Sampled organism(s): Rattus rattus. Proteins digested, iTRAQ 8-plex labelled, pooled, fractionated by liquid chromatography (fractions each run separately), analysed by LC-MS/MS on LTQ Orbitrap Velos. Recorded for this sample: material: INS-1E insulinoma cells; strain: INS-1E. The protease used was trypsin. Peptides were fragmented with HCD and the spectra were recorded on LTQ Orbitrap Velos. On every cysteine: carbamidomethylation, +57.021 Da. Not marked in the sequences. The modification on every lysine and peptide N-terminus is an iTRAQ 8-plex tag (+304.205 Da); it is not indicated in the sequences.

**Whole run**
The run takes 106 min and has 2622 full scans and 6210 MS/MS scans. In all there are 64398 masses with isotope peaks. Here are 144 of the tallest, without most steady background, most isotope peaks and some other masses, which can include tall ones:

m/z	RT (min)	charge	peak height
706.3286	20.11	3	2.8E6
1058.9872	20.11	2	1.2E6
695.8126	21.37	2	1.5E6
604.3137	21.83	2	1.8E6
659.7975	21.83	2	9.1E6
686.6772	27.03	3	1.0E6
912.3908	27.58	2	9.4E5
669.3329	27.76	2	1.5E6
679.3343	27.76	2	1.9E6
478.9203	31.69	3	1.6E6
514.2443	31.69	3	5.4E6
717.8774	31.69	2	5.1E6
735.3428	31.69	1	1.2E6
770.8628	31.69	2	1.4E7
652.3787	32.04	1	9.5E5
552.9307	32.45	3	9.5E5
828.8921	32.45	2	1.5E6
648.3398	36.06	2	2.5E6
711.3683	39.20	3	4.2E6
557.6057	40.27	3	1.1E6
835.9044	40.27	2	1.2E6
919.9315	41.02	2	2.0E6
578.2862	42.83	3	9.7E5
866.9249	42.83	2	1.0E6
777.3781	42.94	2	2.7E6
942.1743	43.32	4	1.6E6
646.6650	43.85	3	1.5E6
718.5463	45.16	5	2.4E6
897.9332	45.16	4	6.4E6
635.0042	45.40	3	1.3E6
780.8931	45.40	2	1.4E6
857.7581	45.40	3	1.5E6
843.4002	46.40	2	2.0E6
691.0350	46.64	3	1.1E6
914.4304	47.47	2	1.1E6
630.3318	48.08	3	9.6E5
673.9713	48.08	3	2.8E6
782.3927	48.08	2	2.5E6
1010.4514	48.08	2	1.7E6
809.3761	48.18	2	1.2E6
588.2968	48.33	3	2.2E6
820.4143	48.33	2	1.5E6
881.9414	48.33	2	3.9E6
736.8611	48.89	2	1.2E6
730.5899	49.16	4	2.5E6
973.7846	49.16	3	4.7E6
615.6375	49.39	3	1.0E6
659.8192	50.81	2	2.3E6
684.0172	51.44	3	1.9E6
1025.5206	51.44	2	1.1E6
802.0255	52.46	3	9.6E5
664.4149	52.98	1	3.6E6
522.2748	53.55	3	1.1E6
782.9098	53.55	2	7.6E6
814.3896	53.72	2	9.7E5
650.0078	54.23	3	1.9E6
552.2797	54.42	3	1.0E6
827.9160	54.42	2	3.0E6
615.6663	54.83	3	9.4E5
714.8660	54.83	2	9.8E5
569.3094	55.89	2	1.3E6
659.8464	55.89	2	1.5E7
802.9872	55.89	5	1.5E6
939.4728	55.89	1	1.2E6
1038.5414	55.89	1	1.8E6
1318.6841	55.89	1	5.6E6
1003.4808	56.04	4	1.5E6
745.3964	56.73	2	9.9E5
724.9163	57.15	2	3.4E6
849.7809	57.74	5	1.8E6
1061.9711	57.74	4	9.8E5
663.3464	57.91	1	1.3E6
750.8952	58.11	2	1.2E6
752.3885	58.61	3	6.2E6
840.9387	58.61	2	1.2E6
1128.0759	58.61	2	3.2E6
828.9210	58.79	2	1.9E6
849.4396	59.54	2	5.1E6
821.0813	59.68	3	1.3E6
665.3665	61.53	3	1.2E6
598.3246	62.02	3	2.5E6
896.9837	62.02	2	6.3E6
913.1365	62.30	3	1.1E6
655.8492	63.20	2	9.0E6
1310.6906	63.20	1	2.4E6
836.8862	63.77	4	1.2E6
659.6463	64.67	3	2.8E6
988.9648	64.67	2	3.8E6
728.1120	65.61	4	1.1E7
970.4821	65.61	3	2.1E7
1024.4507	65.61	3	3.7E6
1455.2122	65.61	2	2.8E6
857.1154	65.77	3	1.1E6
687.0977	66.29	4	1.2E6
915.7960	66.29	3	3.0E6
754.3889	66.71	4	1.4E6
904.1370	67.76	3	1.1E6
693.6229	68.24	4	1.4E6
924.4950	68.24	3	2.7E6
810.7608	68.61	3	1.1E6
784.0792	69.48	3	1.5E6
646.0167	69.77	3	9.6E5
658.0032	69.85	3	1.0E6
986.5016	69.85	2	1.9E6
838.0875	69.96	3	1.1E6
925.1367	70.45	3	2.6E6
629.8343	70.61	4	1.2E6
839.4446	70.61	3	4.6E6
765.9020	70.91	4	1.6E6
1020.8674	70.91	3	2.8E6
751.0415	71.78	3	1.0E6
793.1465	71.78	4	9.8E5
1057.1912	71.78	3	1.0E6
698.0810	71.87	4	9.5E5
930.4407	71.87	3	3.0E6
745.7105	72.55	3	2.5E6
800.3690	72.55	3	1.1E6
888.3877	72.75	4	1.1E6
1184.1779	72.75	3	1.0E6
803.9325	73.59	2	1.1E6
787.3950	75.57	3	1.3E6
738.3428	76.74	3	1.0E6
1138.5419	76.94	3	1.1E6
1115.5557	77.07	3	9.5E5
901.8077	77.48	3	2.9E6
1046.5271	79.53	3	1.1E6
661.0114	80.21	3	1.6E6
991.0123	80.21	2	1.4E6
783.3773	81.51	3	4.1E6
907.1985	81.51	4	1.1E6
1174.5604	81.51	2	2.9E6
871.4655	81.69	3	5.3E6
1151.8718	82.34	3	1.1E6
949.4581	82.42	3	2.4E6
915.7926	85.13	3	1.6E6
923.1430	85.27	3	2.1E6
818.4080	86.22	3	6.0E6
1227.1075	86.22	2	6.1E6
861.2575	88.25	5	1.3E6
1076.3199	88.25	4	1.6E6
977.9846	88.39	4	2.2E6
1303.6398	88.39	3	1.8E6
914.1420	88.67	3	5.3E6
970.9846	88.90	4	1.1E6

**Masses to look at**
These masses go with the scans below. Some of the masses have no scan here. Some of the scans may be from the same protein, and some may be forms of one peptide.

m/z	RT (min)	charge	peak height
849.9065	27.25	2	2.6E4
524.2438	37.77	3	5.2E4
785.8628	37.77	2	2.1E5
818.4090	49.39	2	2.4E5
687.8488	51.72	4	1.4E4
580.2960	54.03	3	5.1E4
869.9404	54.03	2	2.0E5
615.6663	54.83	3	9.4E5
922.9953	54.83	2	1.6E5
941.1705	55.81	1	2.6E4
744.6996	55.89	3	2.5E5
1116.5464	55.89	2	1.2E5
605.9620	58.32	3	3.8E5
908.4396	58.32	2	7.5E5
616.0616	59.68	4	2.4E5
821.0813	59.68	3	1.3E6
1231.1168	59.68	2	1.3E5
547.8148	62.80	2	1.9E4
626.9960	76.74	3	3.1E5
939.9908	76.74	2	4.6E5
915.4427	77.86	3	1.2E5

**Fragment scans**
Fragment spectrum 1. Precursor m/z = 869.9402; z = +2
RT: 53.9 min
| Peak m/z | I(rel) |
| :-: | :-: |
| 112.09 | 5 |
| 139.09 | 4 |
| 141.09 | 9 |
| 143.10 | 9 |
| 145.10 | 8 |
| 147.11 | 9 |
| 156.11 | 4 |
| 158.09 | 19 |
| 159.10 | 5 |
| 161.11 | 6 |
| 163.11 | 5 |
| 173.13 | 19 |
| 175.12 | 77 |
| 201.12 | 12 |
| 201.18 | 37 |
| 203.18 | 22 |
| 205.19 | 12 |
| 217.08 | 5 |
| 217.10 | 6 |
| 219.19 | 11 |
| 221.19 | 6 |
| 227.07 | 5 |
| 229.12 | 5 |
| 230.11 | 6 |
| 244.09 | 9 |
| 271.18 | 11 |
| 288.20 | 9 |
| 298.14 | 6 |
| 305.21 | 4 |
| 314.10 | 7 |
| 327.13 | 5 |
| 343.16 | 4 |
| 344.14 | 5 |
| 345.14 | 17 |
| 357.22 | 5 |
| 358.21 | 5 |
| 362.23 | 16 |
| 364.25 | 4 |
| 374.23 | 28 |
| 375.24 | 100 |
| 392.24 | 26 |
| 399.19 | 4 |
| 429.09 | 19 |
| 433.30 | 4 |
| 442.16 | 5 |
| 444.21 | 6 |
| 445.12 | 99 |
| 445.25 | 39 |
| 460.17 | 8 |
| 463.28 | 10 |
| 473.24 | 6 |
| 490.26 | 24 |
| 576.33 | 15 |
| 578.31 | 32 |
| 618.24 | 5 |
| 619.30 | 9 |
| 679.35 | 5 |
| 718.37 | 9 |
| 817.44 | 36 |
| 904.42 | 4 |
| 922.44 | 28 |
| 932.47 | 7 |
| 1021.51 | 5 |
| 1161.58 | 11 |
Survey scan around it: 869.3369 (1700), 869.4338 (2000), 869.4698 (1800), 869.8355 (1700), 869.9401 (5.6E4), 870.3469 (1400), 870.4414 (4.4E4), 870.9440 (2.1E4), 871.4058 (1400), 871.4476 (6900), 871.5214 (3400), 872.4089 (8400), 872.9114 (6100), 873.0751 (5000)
Proposed peptide: SADTQDVVEDSLR, near certain
Source protein: Thioredoxin-related transmembrane protein 4 (Tmx4, G3V912, Rattus norvegicus)
Fragment matches: 375.24 = y3, 175.12 = y1, 817.44 = y7, 578.31 = b3, 922.44 = b6, 392.24 = b1, 490.26 = y4, 158.09 = y1-NH3, 173.13 = int. SL-CO, 345.14 = int. DTQ, 201.12 = int. SL, 271.18 = y2-NH3, 1161.58 = y10, 463.28 = b2, 244.09 = int. QD, 718.37 = y6, 619.30 = y5, 288.20 = y2, 460.17 = int. DTQD, 932.47 = y8, 230.11 = int. TQ, 473.24 = y4-NH3, 444.21 = int. TQDV, 229.12 = int. VE, 358.21 = y3-NH3, 679.35 = b4, 344.14 = int. VED, 217.08 = int. DT, 112.09 = immonium R-NH3, 1021.51 = b7, 357.22 = y3-H2O, 327.13 = int. DTQ-H2O, 305.21 = whole tag, 343.16 = int. QDV, 364.25 = a1, 904.42 = b6-H2O

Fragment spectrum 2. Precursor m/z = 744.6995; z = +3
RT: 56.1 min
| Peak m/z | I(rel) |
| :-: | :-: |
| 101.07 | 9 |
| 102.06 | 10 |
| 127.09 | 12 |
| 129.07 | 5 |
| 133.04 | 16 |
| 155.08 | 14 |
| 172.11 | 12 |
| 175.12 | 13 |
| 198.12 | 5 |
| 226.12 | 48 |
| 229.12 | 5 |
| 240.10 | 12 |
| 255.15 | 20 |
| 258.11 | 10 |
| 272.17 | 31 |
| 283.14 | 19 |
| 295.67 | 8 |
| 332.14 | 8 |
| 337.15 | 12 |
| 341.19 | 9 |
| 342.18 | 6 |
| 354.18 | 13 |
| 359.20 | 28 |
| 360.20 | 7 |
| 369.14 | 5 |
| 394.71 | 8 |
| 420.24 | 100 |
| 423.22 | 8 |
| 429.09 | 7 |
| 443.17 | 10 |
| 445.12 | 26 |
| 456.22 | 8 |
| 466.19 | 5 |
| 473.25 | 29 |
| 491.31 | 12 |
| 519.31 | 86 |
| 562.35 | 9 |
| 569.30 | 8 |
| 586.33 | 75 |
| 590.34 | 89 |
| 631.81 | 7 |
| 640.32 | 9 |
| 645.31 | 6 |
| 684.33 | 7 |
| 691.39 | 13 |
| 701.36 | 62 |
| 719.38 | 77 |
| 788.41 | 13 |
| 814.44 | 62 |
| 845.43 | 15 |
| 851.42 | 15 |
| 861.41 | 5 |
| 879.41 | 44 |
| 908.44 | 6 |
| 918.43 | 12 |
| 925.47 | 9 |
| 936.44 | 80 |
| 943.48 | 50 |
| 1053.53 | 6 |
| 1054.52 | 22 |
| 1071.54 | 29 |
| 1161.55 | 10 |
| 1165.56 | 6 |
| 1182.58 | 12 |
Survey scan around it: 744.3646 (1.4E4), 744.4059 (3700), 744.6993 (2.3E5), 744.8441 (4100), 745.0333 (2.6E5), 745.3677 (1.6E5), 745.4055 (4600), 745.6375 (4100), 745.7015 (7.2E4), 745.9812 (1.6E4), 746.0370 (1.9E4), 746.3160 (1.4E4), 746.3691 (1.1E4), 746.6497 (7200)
Proposed peptide: DVAECGPQQELDLNSPR, near certain
Source protein: Mini-chromosome maintenance complex-binding protein (Mcmbp, B1H268, Rattus norvegicus)
Fragment matches: 420.24 = b1, 590.34 = b3, 519.31 = b2, 936.44 = b6, 719.38 = b4, 586.33 = y5, 701.36 = y6, 814.44 = y7, 943.48 = y8, 226.12 = int. PQ, 879.41 = b5, 272.17 = y2, 1071.54 = y9, 473.25 = y4, 359.20 = y3, 1054.52 = y9-NH3, 255.15 = y2-NH3, 283.14 = int. GPQ, 133.04 = immonium C(cam), 851.42 = a5, 155.08 = int. GP, 354.18 = int. PQQ, 175.12 = y1, 691.39 = a4, 491.31 = a2, 240.10 = int. QE-H2O, 127.09 = int. GP-CO, 1182.58 = y10-NH3, 918.43 = b6-H2O, 102.06 = immonium E, 443.17 = int. CGPQ, 258.11 = int. QE, 1161.55 = b8, 101.07 = immonium Q, 341.19 = y3-H2O, 925.47 = y8-H2O, 640.32 = y11-NH3²⁺, 562.35 = a3, 456.22 = y4-NH3, 569.30 = y5-NH3, 684.33 = y6-NH3, 1053.53 = y9-H2O, 342.18 = y3-NH3, 908.44 = a6, 229.12 = int. LD, 861.41 = b5-H2O, 198.12 = int. PQ-CO

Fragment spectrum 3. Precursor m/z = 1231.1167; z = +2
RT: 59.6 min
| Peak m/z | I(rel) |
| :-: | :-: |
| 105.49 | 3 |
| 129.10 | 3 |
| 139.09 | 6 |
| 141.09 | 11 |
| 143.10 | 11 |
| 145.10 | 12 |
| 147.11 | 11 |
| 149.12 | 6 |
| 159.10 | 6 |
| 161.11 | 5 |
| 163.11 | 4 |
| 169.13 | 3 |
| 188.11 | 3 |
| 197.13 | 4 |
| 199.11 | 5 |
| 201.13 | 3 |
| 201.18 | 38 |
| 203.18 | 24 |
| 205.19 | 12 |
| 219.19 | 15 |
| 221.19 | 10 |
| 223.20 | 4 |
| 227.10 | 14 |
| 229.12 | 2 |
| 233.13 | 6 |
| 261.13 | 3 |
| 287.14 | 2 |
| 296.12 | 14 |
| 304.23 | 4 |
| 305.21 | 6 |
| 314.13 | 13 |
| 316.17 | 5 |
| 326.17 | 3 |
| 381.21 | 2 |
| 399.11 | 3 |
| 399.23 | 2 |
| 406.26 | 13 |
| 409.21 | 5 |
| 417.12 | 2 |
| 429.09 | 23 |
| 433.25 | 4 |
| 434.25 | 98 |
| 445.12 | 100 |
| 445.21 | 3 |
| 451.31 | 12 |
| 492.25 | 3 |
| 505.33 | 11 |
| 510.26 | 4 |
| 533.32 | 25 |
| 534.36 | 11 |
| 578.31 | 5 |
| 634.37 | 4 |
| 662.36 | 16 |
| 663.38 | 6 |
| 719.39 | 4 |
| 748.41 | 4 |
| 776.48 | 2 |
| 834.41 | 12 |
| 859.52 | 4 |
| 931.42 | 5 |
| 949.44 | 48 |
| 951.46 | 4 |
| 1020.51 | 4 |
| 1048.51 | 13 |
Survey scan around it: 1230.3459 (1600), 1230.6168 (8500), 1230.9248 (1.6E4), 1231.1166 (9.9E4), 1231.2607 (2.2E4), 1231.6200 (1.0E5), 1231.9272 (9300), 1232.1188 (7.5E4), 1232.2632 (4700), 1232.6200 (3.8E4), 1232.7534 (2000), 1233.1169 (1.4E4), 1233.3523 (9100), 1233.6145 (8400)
Proposed peptide: EVEGDDVPESIM[Oxidation]LEM[Oxidation]K, near certain
Source protein: Heterogeneous nuclear ribonucleoprotein U-like protein 2 (Hnrnpul2, A6HZV0, Rattus norvegicus)
Fragment matches: 434.25 = b1, 949.44 = b6, 533.32 = b2, 662.36 = b3, 296.12 = int. PES-H2O, 1048.51 = b7, 406.26 = a1, 314.13 = int. PES, 834.41 = b5, 451.31 = y1, 534.36 = y2-CH4SO, 505.33 = a2, 305.21 = whole tag, 931.42 = b6-H2O, 634.37 = a3, 1020.51 = a7, 719.39 = b4, 326.17 = int. VPE, 776.48 = y4-CH4SO, 417.12 = int. EGDD

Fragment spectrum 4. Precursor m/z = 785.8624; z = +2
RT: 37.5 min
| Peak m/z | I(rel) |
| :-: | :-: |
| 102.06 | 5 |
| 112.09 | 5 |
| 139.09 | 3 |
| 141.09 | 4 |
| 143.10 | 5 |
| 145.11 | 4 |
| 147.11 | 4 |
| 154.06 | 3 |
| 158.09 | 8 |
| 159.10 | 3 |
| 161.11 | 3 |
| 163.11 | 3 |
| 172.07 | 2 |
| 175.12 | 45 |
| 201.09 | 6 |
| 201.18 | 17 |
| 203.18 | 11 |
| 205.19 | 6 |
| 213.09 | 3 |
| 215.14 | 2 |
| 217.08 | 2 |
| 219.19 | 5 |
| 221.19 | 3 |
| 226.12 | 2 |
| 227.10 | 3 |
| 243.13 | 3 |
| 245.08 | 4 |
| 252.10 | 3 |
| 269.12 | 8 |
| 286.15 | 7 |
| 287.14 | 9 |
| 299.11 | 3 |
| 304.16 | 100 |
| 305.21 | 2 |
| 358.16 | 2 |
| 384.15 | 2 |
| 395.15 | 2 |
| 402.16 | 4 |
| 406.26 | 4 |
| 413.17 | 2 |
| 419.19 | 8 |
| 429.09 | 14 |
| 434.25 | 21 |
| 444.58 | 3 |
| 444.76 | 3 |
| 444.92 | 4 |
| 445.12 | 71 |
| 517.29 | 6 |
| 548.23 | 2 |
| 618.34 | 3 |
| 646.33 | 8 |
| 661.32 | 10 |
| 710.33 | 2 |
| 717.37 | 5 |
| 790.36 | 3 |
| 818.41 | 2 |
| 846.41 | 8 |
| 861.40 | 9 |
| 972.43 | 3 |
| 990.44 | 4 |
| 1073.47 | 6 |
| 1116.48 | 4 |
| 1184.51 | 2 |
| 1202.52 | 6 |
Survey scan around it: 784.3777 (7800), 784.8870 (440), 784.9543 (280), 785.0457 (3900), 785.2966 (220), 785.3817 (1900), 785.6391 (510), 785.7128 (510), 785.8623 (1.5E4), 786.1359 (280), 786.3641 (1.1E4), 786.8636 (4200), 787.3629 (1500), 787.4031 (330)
Proposed peptide: EM[Oxidation]EAELEDER, near certain
Source protein: Myosin-9 (Myh9, Q62812, Rattus norvegicus)
Fragment matches: 304.16 = y2, 175.12 = y1, 434.25 = b1, 661.32 = y5, 861.40 = y7, 287.14 = y2-NH3, 646.33 = b3-CH4SO, 158.09 = y1-NH3, 419.19 = y3, 846.41 = b5-CH4SO, 286.15 = y2-H2O, 1073.47 = y9-CH4SO, 517.29 = b2-CH4SO, 201.09 = int. EA, 717.37 = b4-CH4SO, 102.06 = immonium E, 112.09 = immonium R-NH3, 245.08 = int. ED, 406.26 = a1, 990.44 = y8, 402.16 = y3-NH3, 243.13 = int. EL, 790.36 = y6, 972.43 = y8-H2O, 217.08 = int. ED-CO, 548.23 = y4, 710.33 = b3, 358.16 = int. LED, 305.21 = whole tag, 215.14 = int. EL-CO

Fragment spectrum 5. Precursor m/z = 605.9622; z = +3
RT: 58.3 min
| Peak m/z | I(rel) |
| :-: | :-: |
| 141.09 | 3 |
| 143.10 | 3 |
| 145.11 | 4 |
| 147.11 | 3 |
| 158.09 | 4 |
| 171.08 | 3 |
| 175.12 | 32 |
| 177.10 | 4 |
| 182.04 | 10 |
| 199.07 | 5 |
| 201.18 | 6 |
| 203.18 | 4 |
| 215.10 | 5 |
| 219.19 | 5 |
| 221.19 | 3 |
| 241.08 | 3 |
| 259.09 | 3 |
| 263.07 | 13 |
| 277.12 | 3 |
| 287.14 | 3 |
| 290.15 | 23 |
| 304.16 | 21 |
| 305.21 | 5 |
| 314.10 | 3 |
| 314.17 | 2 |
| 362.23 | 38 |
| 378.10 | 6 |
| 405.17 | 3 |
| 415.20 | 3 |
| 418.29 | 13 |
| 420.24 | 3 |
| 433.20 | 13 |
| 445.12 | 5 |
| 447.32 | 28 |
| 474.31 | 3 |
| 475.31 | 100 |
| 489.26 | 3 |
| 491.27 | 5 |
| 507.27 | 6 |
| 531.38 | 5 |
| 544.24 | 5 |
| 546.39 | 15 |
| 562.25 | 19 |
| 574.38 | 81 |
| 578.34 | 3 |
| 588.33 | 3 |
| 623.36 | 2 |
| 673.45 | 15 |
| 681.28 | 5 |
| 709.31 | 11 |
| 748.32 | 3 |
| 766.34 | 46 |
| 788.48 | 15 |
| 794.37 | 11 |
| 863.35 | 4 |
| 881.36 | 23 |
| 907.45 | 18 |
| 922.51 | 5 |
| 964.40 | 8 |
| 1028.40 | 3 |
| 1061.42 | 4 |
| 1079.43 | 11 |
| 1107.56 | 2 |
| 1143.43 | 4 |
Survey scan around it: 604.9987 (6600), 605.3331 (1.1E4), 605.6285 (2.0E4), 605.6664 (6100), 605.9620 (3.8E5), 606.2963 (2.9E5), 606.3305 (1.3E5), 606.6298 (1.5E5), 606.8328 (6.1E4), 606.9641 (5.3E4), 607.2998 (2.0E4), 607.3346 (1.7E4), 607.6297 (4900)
Proposed peptide: GLVVDM[Oxidation]DGFEEER, near certain
Source protein: Alanine--tRNA ligase, cytoplasmic (Aars1, P50475, Rattus norvegicus)
Fragment matches: 475.31 = b2, 574.38 = b3, 766.34 = y6, 362.23 = b1, 175.12 = y1, 447.32 = a2, 881.36 = y7, 304.16 = y2, 562.25 = y4, 673.45 = b4, 546.39 = a3, 788.48 = b5, 433.20 = y3, 263.07 = int. DM[Oxidation], 709.31 = y5, 1079.43 = y9-CH4SO, 964.40 = y8-CH4SO, 378.10 = int. DM[Oxidation]D, 544.24 = y4-H2O, 215.10 = int. VD, 305.21 = whole tag, 158.09 = y1-NH3, 863.35 = y7-H2O, 1143.43 = y9, 277.12 = int. FE, 748.32 = y6-H2O, 415.20 = y3-H2O, 287.14 = y2-NH3, 259.09 = int. EE, 241.08 = int. EE-H2O, 1028.40 = y8, 1107.56 = b8, 314.17 = int. VVD

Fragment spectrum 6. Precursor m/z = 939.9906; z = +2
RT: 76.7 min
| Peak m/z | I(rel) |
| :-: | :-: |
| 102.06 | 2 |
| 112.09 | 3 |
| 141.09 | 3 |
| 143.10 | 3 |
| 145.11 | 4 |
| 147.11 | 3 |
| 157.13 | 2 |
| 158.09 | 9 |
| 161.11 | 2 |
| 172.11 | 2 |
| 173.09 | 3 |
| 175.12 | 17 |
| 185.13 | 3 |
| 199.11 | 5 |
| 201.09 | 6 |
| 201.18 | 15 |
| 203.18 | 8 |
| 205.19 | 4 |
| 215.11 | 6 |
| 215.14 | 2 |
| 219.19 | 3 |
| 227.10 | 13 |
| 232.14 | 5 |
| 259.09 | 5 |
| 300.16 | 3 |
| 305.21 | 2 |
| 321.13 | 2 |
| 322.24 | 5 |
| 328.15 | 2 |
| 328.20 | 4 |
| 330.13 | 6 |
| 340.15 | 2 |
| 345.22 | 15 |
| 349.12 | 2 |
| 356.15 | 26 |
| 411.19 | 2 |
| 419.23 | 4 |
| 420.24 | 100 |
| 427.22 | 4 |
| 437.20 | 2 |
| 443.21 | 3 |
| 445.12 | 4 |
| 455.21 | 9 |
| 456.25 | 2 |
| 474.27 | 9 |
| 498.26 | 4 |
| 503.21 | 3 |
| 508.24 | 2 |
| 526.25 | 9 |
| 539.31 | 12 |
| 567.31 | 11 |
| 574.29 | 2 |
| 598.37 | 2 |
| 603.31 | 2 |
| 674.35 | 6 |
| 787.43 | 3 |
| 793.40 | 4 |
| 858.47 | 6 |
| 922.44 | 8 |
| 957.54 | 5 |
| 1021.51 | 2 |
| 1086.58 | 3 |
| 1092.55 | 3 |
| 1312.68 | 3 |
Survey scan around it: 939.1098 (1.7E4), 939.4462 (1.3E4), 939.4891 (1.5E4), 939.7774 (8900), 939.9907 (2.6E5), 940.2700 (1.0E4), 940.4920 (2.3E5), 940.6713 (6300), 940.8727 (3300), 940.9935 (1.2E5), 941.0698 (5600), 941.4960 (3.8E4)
Proposed peptide: DFPEEVAIAEELGR, near certain
Source protein: Pro-glucagon (Gcg, P06883, Rattus norvegicus)
Fragment matches: 420.24 = b1, 356.15 = int. PEE, 175.12 = y1, 345.22 = y3, 227.10 = int. PE, 539.31 = a2, 567.31 = b2, 455.21 = int. PEEV, 474.27 = y4, 158.09 = y1-NH3, 526.25 = int. PEEVA, 922.44 = b5, 330.13 = int. AEE, 674.35 = y6, 215.11 = y2-NH3, 858.47 = y8, 201.09 = int. AE, 957.54 = y9, 259.09 = int. EE, 199.11 = int. PE-CO, 232.14 = y2, 793.40 = b4, 328.20 = y3-NH3, 787.43 = y7, 112.09 = immonium R-NH3, 185.13 = int. AI, 1086.58 = y10, 503.21 = int. FPEE, 1312.68 = y12, 173.09 = int. AE-CO, 1092.55 = b7, 300.16 = int. EVA, 443.21 = int. IAEE, 603.31 = y5, 1021.51 = b6, 157.13 = int. AI-CO, 102.06 = immonium E, 305.21 = whole tag

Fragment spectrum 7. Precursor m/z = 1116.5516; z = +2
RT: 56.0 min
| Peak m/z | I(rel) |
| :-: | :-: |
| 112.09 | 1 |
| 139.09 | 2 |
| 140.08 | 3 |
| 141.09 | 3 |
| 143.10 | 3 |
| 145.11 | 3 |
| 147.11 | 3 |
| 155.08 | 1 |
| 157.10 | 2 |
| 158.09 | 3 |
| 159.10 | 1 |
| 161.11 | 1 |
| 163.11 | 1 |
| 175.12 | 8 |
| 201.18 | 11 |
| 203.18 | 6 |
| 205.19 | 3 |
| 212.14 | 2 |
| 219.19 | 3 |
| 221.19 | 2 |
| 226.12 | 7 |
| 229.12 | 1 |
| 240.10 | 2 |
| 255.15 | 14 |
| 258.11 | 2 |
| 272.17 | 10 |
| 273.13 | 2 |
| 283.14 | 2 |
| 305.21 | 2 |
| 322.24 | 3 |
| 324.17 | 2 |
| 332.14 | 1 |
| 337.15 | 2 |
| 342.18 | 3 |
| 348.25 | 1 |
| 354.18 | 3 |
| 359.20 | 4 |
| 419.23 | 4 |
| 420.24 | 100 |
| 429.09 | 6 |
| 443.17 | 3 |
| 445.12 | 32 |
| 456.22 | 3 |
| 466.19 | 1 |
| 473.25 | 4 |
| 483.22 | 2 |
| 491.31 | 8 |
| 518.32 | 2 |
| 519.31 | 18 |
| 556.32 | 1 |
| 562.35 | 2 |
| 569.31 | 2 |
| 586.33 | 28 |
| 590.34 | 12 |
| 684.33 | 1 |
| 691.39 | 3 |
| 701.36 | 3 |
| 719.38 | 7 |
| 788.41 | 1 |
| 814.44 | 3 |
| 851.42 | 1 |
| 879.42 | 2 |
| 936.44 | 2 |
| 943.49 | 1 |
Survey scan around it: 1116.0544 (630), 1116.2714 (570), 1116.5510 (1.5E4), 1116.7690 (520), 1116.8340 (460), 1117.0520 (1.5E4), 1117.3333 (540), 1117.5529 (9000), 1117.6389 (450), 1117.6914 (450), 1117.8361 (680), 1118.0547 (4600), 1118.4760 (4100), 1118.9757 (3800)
Same neutral mass as scan 2, in a different charge state and at about the same time. Shared peaks include that scan's y1, y2, y3, y4, y5, y6, y7 and y8.
Proposed peptide: DVAECGPQQELDLNSPR, very likely
Source protein: Mini-chromosome maintenance complex-binding protein (Mcmbp, B1H268, Rattus norvegicus)
Fragment matches: 420.24 = b1, 586.33 = y5, 519.31 = b2, 255.15 = y2-NH3, 590.34 = b3, 272.17 = y2, 491.31 = a2, 175.12 = y1, 719.38 = b4, 226.12 = int. PQ, 359.20 = y3, 473.25 = y4, 814.44 = y7, 342.18 = y3-NH3, 158.09 = y1-NH3, 354.18 = int. PQQ, 701.36 = y6, 456.22 = y4-NH3, 443.17 = int. CGPQ, 691.39 = a4, 936.44 = b6, 283.14 = int. GPQ, 879.42 = b5, 562.35 = a3, 240.10 = int. QE-H2O, 483.22 = int. PQQE, 569.31 = y5-NH3, 305.21 = whole tag, 258.11 = int. QE, 851.42 = a5, 943.49 = y8, 155.08 = int. GP, 112.09 = immonium R-NH3, 229.12 = int. LD, 684.33 = y6-NH3

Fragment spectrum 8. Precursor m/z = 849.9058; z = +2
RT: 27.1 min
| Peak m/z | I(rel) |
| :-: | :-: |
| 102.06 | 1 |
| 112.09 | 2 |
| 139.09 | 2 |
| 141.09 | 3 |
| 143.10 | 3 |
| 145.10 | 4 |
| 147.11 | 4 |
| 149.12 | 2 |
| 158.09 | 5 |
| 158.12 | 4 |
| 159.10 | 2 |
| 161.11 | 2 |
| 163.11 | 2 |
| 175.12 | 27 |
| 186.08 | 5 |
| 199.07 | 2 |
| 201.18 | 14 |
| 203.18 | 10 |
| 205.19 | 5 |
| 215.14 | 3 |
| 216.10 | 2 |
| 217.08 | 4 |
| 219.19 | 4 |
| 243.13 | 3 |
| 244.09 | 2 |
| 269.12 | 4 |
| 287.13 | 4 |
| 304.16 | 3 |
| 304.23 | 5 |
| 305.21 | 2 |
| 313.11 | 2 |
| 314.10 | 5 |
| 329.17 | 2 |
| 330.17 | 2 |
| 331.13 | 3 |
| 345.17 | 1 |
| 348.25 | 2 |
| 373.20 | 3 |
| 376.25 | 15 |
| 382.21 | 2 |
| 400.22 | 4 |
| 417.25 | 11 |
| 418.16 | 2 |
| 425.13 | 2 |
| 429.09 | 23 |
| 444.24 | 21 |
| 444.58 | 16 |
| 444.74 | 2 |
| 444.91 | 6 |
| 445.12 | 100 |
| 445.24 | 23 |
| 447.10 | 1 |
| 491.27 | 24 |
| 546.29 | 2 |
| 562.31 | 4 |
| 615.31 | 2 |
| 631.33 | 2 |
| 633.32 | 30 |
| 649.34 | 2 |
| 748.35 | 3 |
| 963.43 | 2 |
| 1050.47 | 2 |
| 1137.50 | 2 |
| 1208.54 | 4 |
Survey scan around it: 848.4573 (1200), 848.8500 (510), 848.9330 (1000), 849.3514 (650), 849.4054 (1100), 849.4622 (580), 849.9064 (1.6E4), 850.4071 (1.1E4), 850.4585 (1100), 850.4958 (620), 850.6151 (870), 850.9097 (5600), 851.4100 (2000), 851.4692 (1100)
Proposed peptide: ADASSSQDSELER, near certain
Source protein: Eyes absent homolog (Eya3, A0A0G2JZ01, Rattus norvegicus)
Fragment matches: 633.32 = y5, 175.12 = y1, 491.27 = b2, 376.25 = b1, 417.25 = y3, 158.09 = y1-NH3, 562.31 = b3, 1208.54 = y11, 287.13 = y2-NH3, 400.22 = y3-NH3, 748.35 = y6, 304.16 = y2, 331.13 = int. SQD, 649.34 = b4, 1050.47 = y9, 305.21 = whole tag, 330.17 = int. SEL, 615.31 = y5-H2O, 348.25 = a1, 418.16 = int. SSQD, 112.09 = immonium R-NH3, 963.43 = y8, 546.29 = y4, 1137.50 = y10, 631.33 = b4-H2O, 313.11 = int. SQD-H2O, 102.06 = immonium E

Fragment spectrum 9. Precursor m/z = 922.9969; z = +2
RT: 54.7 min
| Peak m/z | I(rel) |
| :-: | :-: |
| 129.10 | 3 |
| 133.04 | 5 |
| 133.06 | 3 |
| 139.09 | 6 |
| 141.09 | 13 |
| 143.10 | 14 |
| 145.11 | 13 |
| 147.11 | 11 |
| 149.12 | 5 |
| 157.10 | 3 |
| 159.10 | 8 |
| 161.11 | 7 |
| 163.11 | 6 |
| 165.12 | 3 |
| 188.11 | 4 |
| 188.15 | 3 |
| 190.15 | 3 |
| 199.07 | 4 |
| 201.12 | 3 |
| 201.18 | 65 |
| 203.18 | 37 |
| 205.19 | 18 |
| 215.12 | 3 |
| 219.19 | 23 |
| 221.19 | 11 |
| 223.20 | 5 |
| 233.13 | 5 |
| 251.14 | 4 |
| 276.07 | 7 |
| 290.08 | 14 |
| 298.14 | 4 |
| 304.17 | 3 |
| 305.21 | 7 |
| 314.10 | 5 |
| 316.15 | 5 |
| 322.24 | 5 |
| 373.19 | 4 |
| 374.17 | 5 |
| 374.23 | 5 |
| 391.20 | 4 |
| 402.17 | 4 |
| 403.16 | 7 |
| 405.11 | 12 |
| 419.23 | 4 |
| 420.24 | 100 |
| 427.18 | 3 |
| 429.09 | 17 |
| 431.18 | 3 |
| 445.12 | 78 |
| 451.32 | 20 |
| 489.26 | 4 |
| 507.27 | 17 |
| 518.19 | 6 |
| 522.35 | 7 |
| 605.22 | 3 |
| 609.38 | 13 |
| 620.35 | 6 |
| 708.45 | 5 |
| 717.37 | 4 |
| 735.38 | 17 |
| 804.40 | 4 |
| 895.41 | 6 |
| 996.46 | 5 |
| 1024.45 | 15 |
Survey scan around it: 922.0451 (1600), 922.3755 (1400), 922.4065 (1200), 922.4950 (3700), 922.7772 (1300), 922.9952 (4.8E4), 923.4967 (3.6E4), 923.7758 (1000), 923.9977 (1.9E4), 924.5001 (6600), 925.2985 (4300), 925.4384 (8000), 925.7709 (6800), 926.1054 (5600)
Proposed peptide: N[Deamidated]SLDCEIVSAK, near certain
Source protein: Adenylyl cyclase-associated protein 1 (Cap1, Q08163, Rattus norvegicus)
Fragment matches: 420.24 = b1, 451.32 = y1, 735.38 = b4, 507.27 = b2, 1024.45 = b6, 609.38 = y3, 405.11 = int. DCE, 522.35 = y2, 403.16 = int. CEI, 305.21 = whole tag, 620.35 = b3, 518.19 = int. LDCE, 895.41 = b5, 316.15 = int. SLD, 708.45 = y4, 133.04 = immonium C(cam), 996.46 = a6, 717.37 = b4-H2O, 298.14 = int. SLD-H2O, 489.26 = b2-H2O

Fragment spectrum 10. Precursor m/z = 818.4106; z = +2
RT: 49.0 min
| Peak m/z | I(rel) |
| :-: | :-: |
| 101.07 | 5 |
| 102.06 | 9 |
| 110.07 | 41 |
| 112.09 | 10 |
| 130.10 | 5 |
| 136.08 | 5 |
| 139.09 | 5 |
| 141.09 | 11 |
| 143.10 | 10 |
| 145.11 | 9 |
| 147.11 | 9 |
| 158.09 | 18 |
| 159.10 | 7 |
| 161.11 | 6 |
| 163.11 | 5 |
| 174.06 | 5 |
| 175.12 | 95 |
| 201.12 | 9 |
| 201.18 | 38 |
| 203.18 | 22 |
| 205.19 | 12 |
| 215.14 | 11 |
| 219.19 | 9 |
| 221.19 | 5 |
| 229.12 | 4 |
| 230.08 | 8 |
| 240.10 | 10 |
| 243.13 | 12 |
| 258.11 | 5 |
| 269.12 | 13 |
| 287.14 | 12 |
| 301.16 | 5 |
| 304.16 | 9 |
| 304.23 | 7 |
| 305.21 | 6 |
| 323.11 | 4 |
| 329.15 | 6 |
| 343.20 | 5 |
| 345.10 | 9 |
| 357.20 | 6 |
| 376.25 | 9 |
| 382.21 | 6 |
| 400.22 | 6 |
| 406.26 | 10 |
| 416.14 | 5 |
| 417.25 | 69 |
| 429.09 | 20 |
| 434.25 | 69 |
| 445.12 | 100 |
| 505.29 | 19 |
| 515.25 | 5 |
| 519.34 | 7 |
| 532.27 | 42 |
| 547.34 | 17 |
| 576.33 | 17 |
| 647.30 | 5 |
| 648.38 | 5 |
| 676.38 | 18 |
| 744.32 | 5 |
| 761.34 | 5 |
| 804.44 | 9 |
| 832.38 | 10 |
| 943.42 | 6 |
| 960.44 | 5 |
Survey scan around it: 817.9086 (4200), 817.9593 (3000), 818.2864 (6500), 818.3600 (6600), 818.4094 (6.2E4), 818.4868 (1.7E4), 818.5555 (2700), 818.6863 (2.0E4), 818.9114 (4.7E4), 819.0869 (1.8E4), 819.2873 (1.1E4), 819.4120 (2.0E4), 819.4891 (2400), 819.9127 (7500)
Proposed peptide: ELEQANDDLER, near certain
Source protein: Nuclear distribution protein nudE-like 1 (Ndel1, Q78PB6, Rattus norvegicus) (or a close relative)
Fragment matches: 175.12 = y1, 434.25 = b1, 417.25 = y3, 532.27 = y4, 158.09 = y1-NH3, 676.38 = b3, 547.34 = b2, 243.13 = int. LE, 287.14 = y2-NH3, 215.14 = int. LE-CO, 240.10 = int. EQ-H2O, 112.09 = immonium R-NH3, 406.26 = a1, 832.38 = y7, 102.06 = immonium E, 804.44 = b4, 345.10 = int. NDD, 304.16 = y2, 201.12 = int. DL-CO, 230.08 = int. ND, 519.34 = a2, 943.42 = y8-NH3, 305.21 = whole tag, 400.22 = y3-NH3, 515.25 = y4-NH3, 258.11 = int. EQ, 761.34 = y6, 647.30 = y5, 416.14 = int. ANDD, 744.32 = y6-NH3, 960.44 = y8, 101.07 = immonium Q, 229.12 = int. DL

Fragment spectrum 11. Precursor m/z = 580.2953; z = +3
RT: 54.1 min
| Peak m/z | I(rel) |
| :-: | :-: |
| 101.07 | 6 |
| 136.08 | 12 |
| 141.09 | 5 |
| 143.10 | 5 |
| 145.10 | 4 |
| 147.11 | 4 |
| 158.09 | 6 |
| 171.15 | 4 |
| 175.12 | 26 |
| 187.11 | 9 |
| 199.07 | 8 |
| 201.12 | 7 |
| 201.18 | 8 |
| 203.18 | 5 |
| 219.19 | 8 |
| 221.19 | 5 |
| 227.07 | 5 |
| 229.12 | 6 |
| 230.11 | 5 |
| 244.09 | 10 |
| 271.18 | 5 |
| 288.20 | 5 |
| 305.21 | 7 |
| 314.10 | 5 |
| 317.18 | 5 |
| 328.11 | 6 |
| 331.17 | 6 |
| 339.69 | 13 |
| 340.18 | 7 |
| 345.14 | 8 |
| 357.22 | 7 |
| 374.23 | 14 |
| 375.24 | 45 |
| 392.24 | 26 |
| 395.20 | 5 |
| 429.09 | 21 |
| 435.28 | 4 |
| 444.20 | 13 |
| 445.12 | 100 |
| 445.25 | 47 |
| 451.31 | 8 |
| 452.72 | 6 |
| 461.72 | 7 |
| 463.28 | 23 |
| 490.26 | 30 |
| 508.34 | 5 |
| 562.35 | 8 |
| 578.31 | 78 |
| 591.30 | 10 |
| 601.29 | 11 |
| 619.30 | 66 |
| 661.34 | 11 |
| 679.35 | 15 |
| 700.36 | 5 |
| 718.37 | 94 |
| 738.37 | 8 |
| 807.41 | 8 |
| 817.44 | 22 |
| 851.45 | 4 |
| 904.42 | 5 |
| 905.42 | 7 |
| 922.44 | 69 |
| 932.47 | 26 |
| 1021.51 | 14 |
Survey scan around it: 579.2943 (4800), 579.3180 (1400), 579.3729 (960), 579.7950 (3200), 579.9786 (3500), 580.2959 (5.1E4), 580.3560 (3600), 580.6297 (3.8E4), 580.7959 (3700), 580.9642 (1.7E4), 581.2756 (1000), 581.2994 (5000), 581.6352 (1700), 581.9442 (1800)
The same neutral mass as scan 1, in a different charge state and at about the same time. The peaks in common include scan 1's y1, y2, y3, y4, y5, y6, y7 and y8.
Proposed peptide: SADTQDVVEDSLR, near certain
Source protein: Thioredoxin-related transmembrane protein 4 (Tmx4, G3V912, Rattus norvegicus)
Fragment matches: 718.37 = y6, 578.31 = b3, 922.44 = b6, 619.30 = y5, 375.24 = y3, 490.26 = y4, 932.47 = y8, 392.24 = b1, 175.12 = y1, 463.28 = b2, 817.44 = y7, 679.35 = b4, 1021.51 = b7, 444.20 = int. TQDV, 661.34 = b4-H2O, 601.29 = y5-H2O, 244.09 = int. QD, 807.41 = b5, 345.14 = int. DTQ, 357.22 = y3-H2O, 201.12 = int. SL, 305.21 = whole tag, 905.42 = b6-NH3, 229.12 = int. VE, 101.07 = immonium Q, 158.09 = y1-NH3, 230.11 = int. TQ, 700.36 = y6-H2O, 271.18 = y2-NH3, 288.20 = y2, 904.42 = b6-H2O, 435.28 = a2

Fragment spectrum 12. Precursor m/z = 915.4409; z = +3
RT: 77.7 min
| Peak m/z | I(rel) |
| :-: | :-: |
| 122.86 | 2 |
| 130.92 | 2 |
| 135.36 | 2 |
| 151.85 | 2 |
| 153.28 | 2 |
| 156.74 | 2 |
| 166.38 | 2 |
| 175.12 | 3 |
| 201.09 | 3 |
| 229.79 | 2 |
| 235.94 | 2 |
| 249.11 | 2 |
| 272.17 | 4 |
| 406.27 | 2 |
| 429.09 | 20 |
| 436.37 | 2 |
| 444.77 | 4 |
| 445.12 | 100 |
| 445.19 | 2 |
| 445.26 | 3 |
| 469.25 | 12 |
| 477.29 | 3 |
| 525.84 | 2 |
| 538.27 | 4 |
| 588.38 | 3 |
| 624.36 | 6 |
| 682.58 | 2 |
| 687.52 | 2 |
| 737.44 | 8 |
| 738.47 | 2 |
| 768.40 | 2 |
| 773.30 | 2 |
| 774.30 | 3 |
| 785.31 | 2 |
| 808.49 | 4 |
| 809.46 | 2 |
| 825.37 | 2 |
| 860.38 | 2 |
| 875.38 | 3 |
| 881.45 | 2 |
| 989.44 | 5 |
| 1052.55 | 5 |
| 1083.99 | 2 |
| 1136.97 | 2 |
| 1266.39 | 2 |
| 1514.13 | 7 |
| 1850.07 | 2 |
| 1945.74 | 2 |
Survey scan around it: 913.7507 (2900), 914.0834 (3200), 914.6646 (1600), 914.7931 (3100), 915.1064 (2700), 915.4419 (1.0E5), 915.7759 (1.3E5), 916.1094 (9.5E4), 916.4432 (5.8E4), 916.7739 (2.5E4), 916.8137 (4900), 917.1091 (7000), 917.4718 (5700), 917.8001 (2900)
Proposed peptide: TAFLAEDFNAEEINLDCTNPR, near certain
Source protein: Rab-like protein 3 (Rabl3, A0A8I5ZPU0, Rattus norvegicus)
Fragment matches: 469.25 = y4-H2O, 737.44 = b4, 624.36 = b3, 1052.55 = b7, 989.44 = y8, 808.49 = b5, 272.17 = y2, 477.29 = b2, 175.12 = y1, 875.38 = y7, 406.27 = b1

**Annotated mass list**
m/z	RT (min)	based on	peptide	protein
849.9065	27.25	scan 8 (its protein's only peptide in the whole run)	ADASSSQDSELER	Eya3 (rests on one peptide)
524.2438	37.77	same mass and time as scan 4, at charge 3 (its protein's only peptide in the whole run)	EM[Oxidation]EAELEDER	Myh9 (rests on one peptide)
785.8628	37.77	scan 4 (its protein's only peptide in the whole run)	EM[Oxidation]EAELEDER	Myh9 (rests on one peptide)
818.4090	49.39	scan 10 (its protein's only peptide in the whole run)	ELEQANDDLER	Ndel1 (or a close relative) (rests on one peptide)
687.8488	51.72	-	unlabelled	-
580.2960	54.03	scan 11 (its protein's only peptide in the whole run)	SADTQDVVEDSLR	Tmx4 (rests on one peptide)
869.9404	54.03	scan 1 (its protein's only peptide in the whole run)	SADTQDVVEDSLR	Tmx4 (rests on one peptide)
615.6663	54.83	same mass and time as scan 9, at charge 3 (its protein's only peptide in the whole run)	N[Deamidated]SLDCEIVSAK	Cap1 (rests on one peptide)
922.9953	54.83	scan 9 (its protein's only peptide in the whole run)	N[Deamidated]SLDCEIVSAK	Cap1 (rests on one peptide)
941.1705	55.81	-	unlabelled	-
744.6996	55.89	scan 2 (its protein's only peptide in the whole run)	DVAECGPQQELDLNSPR	Mcmbp (rests on one peptide)
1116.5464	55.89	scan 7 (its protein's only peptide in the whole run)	DVAECGPQQELDLNSPR	Mcmbp (rests on one peptide)
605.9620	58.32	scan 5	GLVVDM[Oxidation]DGFEEER	Aars1
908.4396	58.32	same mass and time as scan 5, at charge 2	GLVVDM[Oxidation]DGFEEER	Aars1
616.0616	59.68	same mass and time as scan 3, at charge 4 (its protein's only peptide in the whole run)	EVEGDDVPESIM[Oxidation]LEM[Oxidation]K	Hnrnpul2 (rests on one peptide)
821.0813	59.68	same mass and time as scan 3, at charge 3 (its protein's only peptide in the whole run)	EVEGDDVPESIM[Oxidation]LEM[Oxidation]K	Hnrnpul2 (rests on one peptide)
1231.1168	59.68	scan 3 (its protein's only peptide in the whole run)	EVEGDDVPESIM[Oxidation]LEM[Oxidation]K	Hnrnpul2 (rests on one peptide)
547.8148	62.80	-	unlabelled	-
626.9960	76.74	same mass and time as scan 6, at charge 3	DFPEEVAIAEELGR	Gcg
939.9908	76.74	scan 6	DFPEEVAIAEELGR	Gcg
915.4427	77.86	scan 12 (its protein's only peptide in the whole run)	TAFLAEDFNAEEINLDCTNPR	Rabl3 (rests on one peptide)